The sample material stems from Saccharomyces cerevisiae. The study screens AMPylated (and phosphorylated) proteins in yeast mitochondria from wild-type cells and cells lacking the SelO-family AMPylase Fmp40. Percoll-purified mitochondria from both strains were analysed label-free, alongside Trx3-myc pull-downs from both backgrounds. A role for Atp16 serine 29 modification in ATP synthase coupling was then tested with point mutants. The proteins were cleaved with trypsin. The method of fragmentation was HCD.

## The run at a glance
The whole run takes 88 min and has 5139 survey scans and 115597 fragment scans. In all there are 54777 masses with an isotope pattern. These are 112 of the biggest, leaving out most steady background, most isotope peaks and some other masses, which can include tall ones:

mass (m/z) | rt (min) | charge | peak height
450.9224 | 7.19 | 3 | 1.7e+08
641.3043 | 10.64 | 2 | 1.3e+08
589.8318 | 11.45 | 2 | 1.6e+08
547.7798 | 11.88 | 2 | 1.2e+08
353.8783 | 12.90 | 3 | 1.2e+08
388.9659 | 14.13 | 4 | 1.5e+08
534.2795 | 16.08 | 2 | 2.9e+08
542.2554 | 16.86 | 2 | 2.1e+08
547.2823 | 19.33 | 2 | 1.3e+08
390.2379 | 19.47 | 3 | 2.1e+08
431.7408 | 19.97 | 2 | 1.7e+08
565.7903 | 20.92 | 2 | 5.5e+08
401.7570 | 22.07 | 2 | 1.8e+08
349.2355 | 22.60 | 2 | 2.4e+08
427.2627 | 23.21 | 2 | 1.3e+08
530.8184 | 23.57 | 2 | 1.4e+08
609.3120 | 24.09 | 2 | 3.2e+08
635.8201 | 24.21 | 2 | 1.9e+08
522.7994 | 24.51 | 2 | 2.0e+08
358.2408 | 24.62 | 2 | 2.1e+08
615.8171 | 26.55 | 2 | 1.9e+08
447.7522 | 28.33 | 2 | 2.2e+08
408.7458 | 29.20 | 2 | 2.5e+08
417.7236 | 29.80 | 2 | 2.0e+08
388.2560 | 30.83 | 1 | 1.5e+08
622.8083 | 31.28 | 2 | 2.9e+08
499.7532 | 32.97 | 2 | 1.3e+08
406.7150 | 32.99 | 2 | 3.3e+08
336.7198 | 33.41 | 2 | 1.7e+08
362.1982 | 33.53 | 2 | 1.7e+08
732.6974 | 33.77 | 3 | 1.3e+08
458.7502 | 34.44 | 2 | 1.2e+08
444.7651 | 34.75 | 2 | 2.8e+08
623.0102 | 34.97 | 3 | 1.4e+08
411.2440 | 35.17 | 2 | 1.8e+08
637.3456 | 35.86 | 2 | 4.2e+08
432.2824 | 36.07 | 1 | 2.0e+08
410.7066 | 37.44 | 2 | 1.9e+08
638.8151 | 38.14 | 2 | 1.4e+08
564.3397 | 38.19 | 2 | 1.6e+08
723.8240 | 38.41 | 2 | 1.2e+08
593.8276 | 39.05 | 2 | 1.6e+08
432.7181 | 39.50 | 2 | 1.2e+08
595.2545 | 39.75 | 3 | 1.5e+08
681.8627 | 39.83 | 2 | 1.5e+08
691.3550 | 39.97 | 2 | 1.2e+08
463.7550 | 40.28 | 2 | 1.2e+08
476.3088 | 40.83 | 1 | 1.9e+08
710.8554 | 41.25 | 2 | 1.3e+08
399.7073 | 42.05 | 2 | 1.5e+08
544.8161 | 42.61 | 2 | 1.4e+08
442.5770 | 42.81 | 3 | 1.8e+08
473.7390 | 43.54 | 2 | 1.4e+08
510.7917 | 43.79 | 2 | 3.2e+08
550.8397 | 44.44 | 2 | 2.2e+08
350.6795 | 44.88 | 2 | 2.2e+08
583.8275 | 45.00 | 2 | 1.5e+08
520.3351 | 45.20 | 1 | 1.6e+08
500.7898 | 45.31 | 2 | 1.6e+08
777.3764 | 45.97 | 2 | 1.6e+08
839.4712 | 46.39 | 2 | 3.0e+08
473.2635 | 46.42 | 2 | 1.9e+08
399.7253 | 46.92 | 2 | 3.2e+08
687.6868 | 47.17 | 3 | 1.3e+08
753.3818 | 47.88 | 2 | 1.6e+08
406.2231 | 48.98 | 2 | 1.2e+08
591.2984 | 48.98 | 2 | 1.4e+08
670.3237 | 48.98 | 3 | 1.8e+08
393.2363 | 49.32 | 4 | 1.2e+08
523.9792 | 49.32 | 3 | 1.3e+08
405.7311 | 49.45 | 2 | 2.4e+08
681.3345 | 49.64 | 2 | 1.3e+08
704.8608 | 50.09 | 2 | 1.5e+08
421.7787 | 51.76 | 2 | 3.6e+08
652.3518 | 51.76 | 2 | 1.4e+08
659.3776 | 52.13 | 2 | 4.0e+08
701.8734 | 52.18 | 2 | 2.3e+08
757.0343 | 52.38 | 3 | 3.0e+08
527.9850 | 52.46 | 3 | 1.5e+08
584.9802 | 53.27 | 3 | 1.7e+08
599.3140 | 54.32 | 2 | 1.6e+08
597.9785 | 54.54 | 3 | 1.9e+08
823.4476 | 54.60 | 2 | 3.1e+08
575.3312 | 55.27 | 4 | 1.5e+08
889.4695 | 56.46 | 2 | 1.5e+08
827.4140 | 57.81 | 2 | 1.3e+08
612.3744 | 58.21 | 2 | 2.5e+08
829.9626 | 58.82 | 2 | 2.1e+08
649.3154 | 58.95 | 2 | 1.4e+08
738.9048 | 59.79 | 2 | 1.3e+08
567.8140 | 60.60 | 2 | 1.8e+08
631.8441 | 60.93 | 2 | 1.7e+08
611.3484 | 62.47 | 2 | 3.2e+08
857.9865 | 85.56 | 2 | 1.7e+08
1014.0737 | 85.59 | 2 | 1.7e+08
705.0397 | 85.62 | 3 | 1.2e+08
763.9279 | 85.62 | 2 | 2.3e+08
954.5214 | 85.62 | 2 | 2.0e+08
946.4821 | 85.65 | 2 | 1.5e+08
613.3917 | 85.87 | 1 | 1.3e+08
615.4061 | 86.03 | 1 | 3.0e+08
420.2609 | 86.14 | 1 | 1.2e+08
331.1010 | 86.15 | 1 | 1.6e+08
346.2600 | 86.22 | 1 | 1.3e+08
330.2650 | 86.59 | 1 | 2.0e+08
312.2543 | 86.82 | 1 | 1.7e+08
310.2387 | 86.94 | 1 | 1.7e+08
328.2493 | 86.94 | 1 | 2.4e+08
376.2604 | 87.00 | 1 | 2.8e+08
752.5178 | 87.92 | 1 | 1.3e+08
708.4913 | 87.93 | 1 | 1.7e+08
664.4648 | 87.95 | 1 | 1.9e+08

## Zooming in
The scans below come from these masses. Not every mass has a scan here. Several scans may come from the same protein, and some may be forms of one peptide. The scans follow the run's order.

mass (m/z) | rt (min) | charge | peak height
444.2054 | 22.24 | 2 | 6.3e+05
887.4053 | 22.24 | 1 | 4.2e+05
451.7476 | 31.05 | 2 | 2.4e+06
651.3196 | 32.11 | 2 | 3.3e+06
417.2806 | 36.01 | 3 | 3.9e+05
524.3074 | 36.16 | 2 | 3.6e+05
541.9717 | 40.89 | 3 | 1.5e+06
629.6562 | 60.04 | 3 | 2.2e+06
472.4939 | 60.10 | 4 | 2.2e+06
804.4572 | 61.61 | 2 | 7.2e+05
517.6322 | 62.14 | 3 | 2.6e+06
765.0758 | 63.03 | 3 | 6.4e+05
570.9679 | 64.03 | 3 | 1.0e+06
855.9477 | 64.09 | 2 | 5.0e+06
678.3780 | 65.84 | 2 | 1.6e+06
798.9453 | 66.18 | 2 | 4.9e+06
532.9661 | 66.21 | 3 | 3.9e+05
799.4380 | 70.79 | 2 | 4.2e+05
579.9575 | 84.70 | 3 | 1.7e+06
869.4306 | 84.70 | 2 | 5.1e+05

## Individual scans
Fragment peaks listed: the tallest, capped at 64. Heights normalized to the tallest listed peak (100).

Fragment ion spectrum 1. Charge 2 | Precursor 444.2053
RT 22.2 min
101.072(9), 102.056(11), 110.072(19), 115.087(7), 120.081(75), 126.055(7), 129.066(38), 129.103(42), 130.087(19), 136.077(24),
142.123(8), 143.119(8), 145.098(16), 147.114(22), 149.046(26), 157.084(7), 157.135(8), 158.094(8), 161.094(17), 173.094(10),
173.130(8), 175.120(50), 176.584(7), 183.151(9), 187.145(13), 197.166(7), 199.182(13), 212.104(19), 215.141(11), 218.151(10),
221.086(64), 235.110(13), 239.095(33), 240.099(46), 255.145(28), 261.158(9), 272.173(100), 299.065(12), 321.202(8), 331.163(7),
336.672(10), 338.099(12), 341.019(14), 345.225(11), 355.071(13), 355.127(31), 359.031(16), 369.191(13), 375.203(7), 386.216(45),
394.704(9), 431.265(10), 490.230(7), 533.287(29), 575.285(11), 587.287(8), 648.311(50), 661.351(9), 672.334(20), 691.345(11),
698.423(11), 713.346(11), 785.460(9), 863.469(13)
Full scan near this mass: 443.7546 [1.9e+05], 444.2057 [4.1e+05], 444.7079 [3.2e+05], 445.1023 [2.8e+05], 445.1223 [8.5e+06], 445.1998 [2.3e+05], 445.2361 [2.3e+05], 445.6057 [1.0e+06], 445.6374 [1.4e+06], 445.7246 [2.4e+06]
Putative peptide: (pyro)-QQDFNPR
Confidence: 0.99
Alternative assignments: n/a
From: Inner membrane mitoribosome receptor MBA1, mitochondrial (MBA1, P38300)
What each peak is: {"101.072": "Imm-Q", "120.081": "Imm-F", "158.094": "y1-NH3", "175.120": "y1", "212.104": "a2", "240.099": "b2", "255.145": "y2-NH3", "272.173": "y2", "338.099": "b3-NH3", "355.127": "b3", "369.191": "y3-NH3", "386.216": "y3", "533.287": "y4", "648.311": "y5"}

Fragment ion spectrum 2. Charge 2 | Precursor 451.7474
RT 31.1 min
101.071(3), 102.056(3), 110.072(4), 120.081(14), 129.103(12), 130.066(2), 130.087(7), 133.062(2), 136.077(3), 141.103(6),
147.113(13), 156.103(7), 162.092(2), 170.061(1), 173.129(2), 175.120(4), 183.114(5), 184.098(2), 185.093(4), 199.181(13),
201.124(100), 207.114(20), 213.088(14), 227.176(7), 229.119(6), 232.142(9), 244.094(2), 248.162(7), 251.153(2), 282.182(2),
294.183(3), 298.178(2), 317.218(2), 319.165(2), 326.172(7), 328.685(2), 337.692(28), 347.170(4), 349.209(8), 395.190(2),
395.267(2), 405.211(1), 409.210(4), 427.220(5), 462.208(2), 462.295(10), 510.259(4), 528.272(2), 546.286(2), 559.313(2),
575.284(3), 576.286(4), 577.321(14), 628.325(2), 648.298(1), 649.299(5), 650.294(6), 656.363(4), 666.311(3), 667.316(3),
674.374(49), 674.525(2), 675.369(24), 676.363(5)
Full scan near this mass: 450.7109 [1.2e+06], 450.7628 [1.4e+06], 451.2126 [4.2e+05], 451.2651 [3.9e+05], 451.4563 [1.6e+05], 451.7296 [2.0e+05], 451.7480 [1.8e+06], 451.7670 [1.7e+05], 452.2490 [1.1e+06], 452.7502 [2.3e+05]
Putative peptide: DIPDLTTK
Confidence: 0.99
Alternative assignments: n/a
From: Mitochondrial hydrolase YKR070W (YKR070W, P36151)
What each peak is: {"129.103": "y1-H2O", "130.087": "y1-NH3", "147.113": "y1", "185.093": "int. PD-CO", "201.124": "a2", "213.088": "int. PD", "229.119": "b2", "248.162": "y2", "298.178": "a3", "326.172": "b3", "328.685": "y6-H2O++", "337.692": "y6++", "349.209": "y3", "427.220": "int. PDLT", "462.295": "y4", "528.272": "int. PDLTT", "559.313": "y5-H2O", "577.321": "y5", "656.363": "y6-H2O", "674.374": "y6"}

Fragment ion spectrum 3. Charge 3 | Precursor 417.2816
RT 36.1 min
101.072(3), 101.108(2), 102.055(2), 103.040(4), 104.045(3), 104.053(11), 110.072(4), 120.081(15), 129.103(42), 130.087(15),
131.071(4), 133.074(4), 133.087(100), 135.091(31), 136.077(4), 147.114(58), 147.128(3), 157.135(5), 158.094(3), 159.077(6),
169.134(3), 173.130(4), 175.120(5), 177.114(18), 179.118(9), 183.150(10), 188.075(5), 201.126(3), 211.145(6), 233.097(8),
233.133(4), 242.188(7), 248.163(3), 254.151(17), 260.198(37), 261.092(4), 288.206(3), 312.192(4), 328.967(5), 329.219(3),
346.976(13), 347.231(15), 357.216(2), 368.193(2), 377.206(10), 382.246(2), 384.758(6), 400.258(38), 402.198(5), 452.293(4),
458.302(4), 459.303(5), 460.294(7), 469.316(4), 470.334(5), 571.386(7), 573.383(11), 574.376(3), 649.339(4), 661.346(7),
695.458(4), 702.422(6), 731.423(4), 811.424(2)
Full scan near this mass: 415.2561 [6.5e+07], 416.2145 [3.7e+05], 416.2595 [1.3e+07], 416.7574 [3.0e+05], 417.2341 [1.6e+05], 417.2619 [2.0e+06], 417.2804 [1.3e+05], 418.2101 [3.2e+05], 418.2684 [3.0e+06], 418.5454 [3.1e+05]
Putative peptide: KLVQPITPIIK
Confidence: 0.99
Alternative assignments: n/a
From: Cytochrome c oxidase assembly protein COX18, mitochondrial (COX18, P53239)
What each peak is: {"101.072": "Imm-Q", "101.108": "a1", "129.103": "y1-H2O", "130.087": "y1-NH3", "147.114": "y1", "242.188": "b2", "260.198": "y2", "312.192": "int. PIT", "382.246": "b7-NH3++", "452.293": "b4-NH3", "469.316": "b4", "470.334": "y4", "571.386": "y5"}

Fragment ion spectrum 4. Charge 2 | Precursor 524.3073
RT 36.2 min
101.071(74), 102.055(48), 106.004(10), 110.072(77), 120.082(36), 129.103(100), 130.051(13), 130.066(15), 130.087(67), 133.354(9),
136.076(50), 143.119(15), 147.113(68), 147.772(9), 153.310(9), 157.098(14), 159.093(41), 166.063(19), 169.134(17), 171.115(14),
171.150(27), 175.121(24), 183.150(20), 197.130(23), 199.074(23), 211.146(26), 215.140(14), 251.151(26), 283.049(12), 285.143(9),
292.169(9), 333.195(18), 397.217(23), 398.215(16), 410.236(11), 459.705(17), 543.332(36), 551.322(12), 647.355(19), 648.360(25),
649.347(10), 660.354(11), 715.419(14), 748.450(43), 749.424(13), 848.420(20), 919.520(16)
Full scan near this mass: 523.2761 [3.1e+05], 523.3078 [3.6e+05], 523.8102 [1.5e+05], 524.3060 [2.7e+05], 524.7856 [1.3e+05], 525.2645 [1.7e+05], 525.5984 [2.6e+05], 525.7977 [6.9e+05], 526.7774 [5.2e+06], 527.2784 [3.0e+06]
Putative peptide: KYNVPLWK
Confidence: 0.98
Alternative assignments: n/a
From: Cytochrome c oxidase assembly protein COX18, mitochondrial (COX18, P53239)
What each peak is: {"129.103": "y1-H2O", "130.087": "y1-NH3", "136.076": "Imm-Y", "147.113": "y1", "159.093": "Imm-W", "292.169": "b2", "333.195": "y2", "543.332": "y4", "715.419": "b6", "919.520": "y7"}

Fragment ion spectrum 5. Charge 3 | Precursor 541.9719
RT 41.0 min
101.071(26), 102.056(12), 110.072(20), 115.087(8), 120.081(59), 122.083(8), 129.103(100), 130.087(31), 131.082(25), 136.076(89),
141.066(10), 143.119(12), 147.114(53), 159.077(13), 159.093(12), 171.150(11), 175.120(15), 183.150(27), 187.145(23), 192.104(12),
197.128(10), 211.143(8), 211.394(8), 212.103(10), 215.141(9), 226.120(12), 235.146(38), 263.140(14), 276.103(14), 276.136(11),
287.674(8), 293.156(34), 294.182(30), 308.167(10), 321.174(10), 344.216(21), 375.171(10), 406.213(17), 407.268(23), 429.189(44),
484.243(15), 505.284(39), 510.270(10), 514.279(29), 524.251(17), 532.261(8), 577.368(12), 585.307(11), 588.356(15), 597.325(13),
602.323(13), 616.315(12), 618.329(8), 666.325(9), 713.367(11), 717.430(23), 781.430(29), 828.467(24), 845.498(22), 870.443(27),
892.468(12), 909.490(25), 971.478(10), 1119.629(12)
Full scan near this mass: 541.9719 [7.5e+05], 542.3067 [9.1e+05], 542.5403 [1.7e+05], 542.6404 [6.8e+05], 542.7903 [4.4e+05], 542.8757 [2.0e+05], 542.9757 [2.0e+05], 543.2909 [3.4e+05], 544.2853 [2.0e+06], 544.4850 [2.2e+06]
Putative peptide: VYKNPIQGM(ox)AVIFK
Confidence: 0.99
Alternative assignments: n/a
From: Mitochondrial oxaloacetate transport protein (OAC1, P32332)
What each peak is: {"101.071": "Imm-Q", "120.081": "Imm-F", "129.103": "y1-H2O", "130.087": "y1-NH3", "136.076": "Imm-Y", "147.114": "y1", "235.146": "a2", "263.140": "b2", "276.103": "int. GM(ox)A", "293.156": "b5-NH3++", "294.182": "y2", "375.171": "int. GM(ox)AV", "406.213": "int. YKN", "407.268": "y3", "505.284": "b4", "577.368": "y5", "585.307": "b5-NH3", "717.430": "y7-CH4SO", "781.430": "y7", "845.498": "y8-CH4SO", "892.468": "y8-NH3", "909.490": "y8", "1119.629": "y10"}

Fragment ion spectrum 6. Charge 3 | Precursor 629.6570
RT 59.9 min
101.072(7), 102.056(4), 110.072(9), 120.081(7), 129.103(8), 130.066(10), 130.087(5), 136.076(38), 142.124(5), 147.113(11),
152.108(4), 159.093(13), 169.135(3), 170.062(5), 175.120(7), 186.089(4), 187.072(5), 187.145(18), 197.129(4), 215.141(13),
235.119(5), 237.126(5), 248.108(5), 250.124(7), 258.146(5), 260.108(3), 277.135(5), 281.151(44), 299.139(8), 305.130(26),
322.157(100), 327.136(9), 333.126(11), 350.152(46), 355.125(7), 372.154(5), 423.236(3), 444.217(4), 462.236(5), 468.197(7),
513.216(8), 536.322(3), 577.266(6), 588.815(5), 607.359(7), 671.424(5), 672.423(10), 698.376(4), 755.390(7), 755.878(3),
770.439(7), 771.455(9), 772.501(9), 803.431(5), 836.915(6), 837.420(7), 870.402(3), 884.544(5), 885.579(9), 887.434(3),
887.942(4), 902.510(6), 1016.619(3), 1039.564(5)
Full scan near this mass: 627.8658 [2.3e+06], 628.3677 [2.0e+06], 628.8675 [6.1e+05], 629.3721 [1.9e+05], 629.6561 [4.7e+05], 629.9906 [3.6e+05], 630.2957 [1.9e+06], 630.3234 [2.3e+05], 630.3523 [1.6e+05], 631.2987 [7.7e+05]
Putative peptide: LTYDFAHHVLIDWEK
Confidence: 0.99
Alternative assignments: n/a
From: Mitochondrial hydrolase YKR070W (YKR070W, P36151)
What each peak is: {"102.056": "Imm-E", "110.072": "Imm-H", "120.081": "Imm-F", "129.103": "y1-H2O", "130.066": "y2-NH3++", "130.087": "y1-NH3", "136.076": "Imm-Y", "147.113": "y1", "159.093": "Imm-W", "187.145": "a2", "197.129": "b2-H2O", "215.141": "b2", "258.146": "y2-H2O", "462.236": "y3", "577.266": "y4", "588.815": "y9++", "755.390": "y12++", "803.431": "y6", "836.915": "y13++", "837.420": "y13++ M+1", "887.434": "y14++", "887.942": "y14++ M+1", "902.510": "y7", "1039.564": "y8"}

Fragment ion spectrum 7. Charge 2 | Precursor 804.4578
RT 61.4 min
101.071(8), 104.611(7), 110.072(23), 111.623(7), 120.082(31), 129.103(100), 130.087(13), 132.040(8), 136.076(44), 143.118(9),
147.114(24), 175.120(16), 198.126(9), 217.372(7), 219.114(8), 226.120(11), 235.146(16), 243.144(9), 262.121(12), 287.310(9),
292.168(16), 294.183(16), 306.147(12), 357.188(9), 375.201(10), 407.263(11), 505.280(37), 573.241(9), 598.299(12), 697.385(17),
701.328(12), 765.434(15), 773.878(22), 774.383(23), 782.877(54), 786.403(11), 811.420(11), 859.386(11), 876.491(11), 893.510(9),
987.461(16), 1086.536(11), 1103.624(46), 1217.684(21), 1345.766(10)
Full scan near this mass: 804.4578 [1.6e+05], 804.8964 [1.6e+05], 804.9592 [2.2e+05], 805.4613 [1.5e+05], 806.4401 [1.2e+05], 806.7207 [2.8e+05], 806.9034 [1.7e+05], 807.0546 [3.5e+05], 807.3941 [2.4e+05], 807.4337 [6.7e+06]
Against scan 5, this peptide measures about 15.99 Da lighter. Recurring here: scan 5's b4, y1, y2 and y3. Moved by the same mass: that scan's y7 to 765.434, y10 to 1103.624.
Putative peptide: VYKNPIQGMAVIFK
Confidence: 0.99
Alternative assignments: n/a
From: Mitochondrial oxaloacetate transport protein (OAC1, P32332)
What each peak is: {"101.071": "Imm-Q", "120.082": "Imm-F", "129.103": "y1-H2O", "130.087": "y1-NH3", "136.076": "Imm-Y", "147.114": "y1", "235.146": "a2", "294.183": "y2", "407.263": "y3", "505.280": "b4", "598.299": "int. PIQGMA", "765.434": "y7", "1103.624": "y10", "1217.684": "y11", "1345.766": "y12"}

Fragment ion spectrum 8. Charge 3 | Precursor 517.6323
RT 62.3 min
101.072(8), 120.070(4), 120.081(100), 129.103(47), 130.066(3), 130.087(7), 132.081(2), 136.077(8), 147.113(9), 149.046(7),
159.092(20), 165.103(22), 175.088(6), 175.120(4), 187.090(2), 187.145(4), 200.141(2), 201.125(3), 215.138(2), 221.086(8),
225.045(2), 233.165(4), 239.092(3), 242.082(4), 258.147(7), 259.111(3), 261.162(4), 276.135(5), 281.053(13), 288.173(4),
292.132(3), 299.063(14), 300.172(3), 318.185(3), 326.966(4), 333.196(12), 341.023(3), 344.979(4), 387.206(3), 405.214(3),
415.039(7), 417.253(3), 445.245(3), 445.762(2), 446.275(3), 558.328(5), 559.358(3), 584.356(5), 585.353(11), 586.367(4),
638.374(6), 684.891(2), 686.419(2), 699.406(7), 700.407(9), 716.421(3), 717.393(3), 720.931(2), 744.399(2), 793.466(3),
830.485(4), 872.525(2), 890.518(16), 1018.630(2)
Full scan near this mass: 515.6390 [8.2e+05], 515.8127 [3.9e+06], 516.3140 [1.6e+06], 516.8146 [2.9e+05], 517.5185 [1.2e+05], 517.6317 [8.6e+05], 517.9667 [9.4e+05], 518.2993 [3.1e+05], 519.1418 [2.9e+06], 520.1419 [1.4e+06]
Putative peptide: FQSGIKPSFLLWK
Confidence: 0.99
Alternative assignments: n/a
From: Inner membrane mitoribosome receptor MBA1, mitochondrial (MBA1, P38300)
What each peak is: {"101.072": "Imm-Q", "120.081": "Imm-F", "129.103": "y1-H2O", "130.087": "y1-NH3", "147.113": "y1", "159.092": "Imm-W", "258.147": "int. SGI", "259.111": "b2-NH3", "276.135": "b2", "333.196": "y2", "445.245": "int. PSFL", "445.762": "y7++", "446.275": "y3", "558.328": "int. PSFLL", "559.358": "y4", "638.374": "y11++", "793.466": "y6", "890.518": "y7"}

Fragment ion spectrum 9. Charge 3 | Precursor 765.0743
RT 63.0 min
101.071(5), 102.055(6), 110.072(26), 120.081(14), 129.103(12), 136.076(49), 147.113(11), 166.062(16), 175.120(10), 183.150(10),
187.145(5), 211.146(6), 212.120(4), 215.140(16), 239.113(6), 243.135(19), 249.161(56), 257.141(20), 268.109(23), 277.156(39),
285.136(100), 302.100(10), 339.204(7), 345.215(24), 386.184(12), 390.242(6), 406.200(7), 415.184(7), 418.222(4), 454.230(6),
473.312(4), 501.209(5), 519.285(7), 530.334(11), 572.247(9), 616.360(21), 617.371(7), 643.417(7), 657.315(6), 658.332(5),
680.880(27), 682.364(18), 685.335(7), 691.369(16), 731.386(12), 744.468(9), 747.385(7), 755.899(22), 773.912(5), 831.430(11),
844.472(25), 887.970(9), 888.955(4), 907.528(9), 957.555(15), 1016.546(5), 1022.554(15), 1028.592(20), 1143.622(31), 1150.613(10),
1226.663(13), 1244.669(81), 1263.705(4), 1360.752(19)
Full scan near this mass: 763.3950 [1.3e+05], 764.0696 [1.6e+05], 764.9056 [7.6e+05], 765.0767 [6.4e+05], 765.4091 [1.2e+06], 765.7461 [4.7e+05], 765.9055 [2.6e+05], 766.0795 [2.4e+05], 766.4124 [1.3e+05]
Putative peptide: LYLELN(deam)GEPLQDYTLGKPTK
Confidence: 0.99
Alternative assignments: n/a
From: Mitochondrial hydrolase YKR070W (YKR070W, P36151)
What each peak is: {"101.071": "Imm-Q", "102.055": "Imm-E", "129.103": "y1-H2O", "136.076": "Imm-Y", "147.113": "y1", "249.161": "a2", "277.156": "b2", "302.100": "int. N(deam)GE", "339.204": "int. PLQ", "345.215": "y3", "390.242": "b3", "406.200": "int. YLE", "415.184": "int. ELN(deam)G", "454.230": "int. PLQD", "473.312": "y4", "519.285": "b4", "530.334": "y5", "643.417": "y6", "680.880": "y12++", "744.468": "y7", "747.385": "b6", "773.912": "y14++", "831.430": "y15++", "887.970": "y16++", "907.528": "y8", "1022.554": "y9", "1150.613": "y10", "1263.705": "y11", "1360.752": "y12"}

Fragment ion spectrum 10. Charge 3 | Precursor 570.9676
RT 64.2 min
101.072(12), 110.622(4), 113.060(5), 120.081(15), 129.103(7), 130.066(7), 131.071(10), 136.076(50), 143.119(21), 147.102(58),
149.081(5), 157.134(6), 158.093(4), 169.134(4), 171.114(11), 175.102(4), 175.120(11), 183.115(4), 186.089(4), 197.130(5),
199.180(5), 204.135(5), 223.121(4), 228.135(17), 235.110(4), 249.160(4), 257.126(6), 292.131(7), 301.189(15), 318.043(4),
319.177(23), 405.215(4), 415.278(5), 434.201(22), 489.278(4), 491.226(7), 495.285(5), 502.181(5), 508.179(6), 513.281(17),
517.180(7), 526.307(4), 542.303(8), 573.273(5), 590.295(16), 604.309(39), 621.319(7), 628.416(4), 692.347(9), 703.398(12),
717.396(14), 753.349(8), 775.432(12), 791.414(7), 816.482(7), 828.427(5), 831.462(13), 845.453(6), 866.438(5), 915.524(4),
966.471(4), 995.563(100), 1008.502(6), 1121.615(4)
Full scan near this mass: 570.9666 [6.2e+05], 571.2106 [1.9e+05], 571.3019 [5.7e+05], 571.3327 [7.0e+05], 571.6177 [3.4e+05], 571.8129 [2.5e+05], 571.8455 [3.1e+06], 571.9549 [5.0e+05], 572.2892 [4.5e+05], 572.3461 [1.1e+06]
Putative peptide: GLNAAYIYQIGLN(deam)GSR
Confidence: 0.99
Alternative assignments: n/a
From: Mitochondrial oxaloacetate transport protein (OAC1, P32332)
What each peak is: {"101.072": "Imm-Q", "136.076": "Imm-Y", "143.119": "a2", "158.093": "y1-NH3", "171.114": "b2", "175.120": "y1", "257.126": "int. NAA", "319.177": "y3", "405.215": "int. IYQ", "434.201": "y4", "573.273": "b6-NH3", "590.295": "b6", "604.309": "y6", "717.396": "y7", "828.427": "y8-NH3", "845.453": "y8", "866.438": "b8", "1008.502": "y9", "1121.615": "y10"}

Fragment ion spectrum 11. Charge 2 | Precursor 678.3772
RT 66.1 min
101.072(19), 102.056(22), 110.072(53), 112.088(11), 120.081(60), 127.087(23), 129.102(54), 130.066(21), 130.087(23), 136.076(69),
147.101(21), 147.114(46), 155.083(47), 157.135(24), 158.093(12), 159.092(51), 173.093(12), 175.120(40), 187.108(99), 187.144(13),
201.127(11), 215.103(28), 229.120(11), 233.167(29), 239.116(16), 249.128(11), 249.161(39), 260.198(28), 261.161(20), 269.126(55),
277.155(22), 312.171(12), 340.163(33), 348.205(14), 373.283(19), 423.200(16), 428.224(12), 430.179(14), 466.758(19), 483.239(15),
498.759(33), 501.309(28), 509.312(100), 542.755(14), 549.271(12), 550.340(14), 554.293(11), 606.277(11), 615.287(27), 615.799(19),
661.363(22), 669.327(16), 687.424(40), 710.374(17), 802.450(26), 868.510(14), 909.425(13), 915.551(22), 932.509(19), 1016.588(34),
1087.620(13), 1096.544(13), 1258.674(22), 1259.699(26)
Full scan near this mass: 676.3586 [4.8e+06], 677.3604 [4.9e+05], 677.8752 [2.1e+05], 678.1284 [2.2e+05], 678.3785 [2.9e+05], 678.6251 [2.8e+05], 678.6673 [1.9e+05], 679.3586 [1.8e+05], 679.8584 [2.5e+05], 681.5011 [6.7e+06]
Putative peptide: PGNATLDWQLIK
Confidence: 0.90
Alternative assignments: n/a
From: Inner membrane mitoribosome receptor MBA1, mitochondrial (MBA1, P38300)
What each peak is: {"101.072": "Imm-Q", "127.087": "a2", "129.102": "y1-H2O", "130.087": "y1-NH3", "147.114": "y1", "155.083": "b2", "159.092": "Imm-W", "260.198": "y2", "269.126": "b3", "340.163": "b4", "373.283": "y3", "423.200": "b5-H2O", "554.293": "b6", "669.327": "b7", "687.424": "y5", "802.450": "y6", "1016.588": "y8", "1087.620": "y9", "1096.544": "b10", "1258.674": "y11"}

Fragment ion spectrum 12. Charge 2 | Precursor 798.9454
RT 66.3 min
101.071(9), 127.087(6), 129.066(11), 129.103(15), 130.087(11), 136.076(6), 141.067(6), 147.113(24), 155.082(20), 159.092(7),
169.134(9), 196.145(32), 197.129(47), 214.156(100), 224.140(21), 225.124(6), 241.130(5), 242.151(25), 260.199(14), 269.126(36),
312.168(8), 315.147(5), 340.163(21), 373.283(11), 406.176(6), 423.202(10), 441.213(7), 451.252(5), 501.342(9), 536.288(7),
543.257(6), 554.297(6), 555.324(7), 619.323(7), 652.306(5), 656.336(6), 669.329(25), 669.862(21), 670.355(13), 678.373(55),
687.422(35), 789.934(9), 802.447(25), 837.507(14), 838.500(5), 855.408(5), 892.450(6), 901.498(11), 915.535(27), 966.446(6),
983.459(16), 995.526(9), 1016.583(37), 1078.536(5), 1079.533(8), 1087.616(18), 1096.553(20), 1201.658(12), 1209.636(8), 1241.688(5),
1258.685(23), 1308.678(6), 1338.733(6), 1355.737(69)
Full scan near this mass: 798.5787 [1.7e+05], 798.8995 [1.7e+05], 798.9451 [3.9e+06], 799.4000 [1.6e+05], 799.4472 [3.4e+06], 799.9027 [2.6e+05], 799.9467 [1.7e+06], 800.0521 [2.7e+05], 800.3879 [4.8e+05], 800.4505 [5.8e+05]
Compared with scan 11, the neutral mass is about 241.14 Da heavier. Shared peaks include scan 11's y1, y2, y3, y5, y6, y8, y9 and y11.
Putative peptide: QLPGNATLDWQLIK
Confidence: 0.99
Alternative assignments: n/a
From: Inner membrane mitoribosome receptor MBA1, mitochondrial (MBA1, P38300)
What each peak is: {"101.071": "a1", "127.087": "int. PG-CO", "129.103": "y1-H2O", "130.087": "y1-NH3", "147.113": "y1", "155.082": "int. PG", "159.092": "Imm-W", "214.156": "a2", "224.140": "b2-H2O", "225.124": "b2-NH3", "242.151": "b2", "260.199": "y2", "269.126": "int. PGN", "315.147": "int. WQ", "340.163": "int. PGNA", "373.283": "y3", "441.213": "int. PGNAT", "501.342": "y4", "543.257": "int. LDWQ", "554.297": "int. PGNATL", "669.862": "y12-NH3++", "678.373": "y12++", "687.422": "y5", "789.934": "parent-H2O++", "802.447": "y6", "892.450": "b9-H2O", "915.535": "y7", "1016.583": "y8", "1078.536": "b10-H2O", "1087.616": "y9", "1096.553": "b10", "1201.658": "y10", "1258.685": "y11", "1355.737": "y12"}

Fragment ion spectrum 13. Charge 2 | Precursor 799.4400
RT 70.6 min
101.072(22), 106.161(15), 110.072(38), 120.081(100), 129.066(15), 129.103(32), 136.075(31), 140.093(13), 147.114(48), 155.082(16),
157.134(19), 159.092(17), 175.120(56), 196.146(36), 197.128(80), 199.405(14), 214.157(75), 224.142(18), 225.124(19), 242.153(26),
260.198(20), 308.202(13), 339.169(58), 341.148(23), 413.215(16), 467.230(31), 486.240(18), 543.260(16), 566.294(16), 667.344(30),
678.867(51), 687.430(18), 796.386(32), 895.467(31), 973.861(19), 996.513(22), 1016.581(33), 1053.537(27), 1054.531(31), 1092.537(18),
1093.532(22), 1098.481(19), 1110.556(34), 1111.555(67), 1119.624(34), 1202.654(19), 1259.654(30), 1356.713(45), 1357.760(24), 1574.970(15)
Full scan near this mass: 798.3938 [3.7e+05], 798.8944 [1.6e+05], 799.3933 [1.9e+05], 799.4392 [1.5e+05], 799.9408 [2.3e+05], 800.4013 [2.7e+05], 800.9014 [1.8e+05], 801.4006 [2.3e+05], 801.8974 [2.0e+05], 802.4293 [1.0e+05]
Against scan 12, this peptide measures about 0.99 Da heavier. The peaks in common include scan 12's b2, y1, y2, y5 and y8. Moved by the same mass, divided by the ion's charge: that scan's y10 to 1202.654, y11 to 1259.654, y12 to 1356.713, y12++ to 678.867.
Putative peptide: QLPGN(deam)ATLDWQLIK
Confidence: 0.98
Alternative assignments: n/a
From: Inner membrane mitoribosome receptor MBA1, mitochondrial (MBA1, P38300)
What each peak is: {"101.072": "a1", "129.103": "y1-H2O", "147.114": "y1", "159.092": "Imm-W", "214.157": "a2", "224.142": "b2-H2O", "225.124": "b2-NH3", "242.153": "b2", "260.198": "y2", "341.148": "int. PGN(deam)A", "543.260": "int. LDWQ", "678.867": "y12++", "687.430": "y5", "1016.581": "y8", "1202.654": "y10", "1259.654": "y11", "1356.713": "y12"}

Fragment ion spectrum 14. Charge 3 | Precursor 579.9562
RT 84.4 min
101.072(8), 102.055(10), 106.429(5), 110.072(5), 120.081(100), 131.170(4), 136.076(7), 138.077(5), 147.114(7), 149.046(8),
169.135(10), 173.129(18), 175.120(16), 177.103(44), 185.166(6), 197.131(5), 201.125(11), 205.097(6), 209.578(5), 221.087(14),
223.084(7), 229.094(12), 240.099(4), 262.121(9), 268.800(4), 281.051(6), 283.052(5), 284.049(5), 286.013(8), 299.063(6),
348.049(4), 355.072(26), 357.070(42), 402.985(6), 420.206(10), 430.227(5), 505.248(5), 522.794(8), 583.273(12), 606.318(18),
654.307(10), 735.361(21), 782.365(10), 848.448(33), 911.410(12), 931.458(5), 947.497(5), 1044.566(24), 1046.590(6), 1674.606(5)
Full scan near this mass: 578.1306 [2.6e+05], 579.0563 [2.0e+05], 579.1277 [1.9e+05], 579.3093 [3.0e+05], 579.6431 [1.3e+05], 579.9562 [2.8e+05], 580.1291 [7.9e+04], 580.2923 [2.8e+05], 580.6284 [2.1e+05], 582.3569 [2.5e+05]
Putative peptide: GFFNNNPVIEFFHR
Confidence: 0.99
Alternative assignments: n/a
From: Uncharacterized protein YBL039W-B (YBL039W-B, P0C268)
What each peak is: {"102.055": "Imm-E", "110.072": "Imm-H", "120.081": "Imm-F", "169.135": "int. PV-CO", "175.120": "y1", "177.103": "a2", "197.131": "int. PV", "205.097": "b2", "229.094": "int. NN", "262.121": "int. FN", "522.794": "y8++", "606.318": "y4", "735.361": "y5", "782.365": "b13++", "848.448": "y6", "1044.566": "y8"}

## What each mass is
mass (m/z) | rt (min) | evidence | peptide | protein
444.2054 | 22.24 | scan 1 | (pyro)-QQDFNPR | MBA1
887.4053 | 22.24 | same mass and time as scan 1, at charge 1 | (pyro)-QQDFNPR | MBA1
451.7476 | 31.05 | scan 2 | DIPDLTTK | YKR070W
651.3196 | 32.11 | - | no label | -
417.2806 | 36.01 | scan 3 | KLVQPITPIIK | COX18
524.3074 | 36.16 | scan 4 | KYNVPLWK | COX18
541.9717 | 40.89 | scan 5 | VYKNPIQGM(ox)AVIFK | OAC1
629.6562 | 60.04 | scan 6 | LTYDFAHHVLIDWEK | YKR070W
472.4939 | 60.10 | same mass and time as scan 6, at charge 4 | LTYDFAHHVLIDWEK | YKR070W
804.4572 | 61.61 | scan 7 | VYKNPIQGMAVIFK | OAC1
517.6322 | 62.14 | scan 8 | FQSGIKPSFLLWK | MBA1
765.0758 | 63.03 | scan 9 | LYLELN(deam)GEPLQDYTLGKPTK | YKR070W
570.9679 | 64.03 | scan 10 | GLNAAYIYQIGLN(deam)GSR | OAC1
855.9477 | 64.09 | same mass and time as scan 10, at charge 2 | GLNAAYIYQIGLN(deam)GSR | OAC1
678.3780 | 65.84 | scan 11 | PGNATLDWQLIK | MBA1
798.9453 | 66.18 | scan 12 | QLPGNATLDWQLIK | MBA1
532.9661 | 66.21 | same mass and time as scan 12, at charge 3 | QLPGNATLDWQLIK | MBA1
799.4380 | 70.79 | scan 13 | QLPGN(deam)ATLDWQLIK | MBA1
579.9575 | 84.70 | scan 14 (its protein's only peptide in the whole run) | GFFNNNPVIEFFHR | YBL039W-B (rests on one peptide)
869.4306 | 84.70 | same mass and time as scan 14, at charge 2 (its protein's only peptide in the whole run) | GFFNNNPVIEFFHR | YBL039W-B (rests on one peptide)

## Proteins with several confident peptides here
- Scans 1, 8, 11, 12 and 13: 4 peptides of Inner membrane mitoribosome receptor MBA1, mitochondrial (MBA1, P38300). These scans cover residues 48-54, 104-116 and 156-169 of its 278 residues.
- Scans 2, 6 and 9: 3 peptides of Mitochondrial hydrolase YKR070W (YKR070W, P36151). These scans cover residues 146-153 and 230-264 of its 352 residues.
- Scans 3 and 4: 2 peptides of Cytochrome c oxidase assembly protein COX18, mitochondrial (COX18, P53239). These scans cover residues 91-101 and 158-165 of its 316 residues.
- Scans 5, 7 and 10: 2 peptides of Mitochondrial oxaloacetate transport protein (OAC1, P32332). These scans cover residues 63-76 and 86-101 of its 324 residues.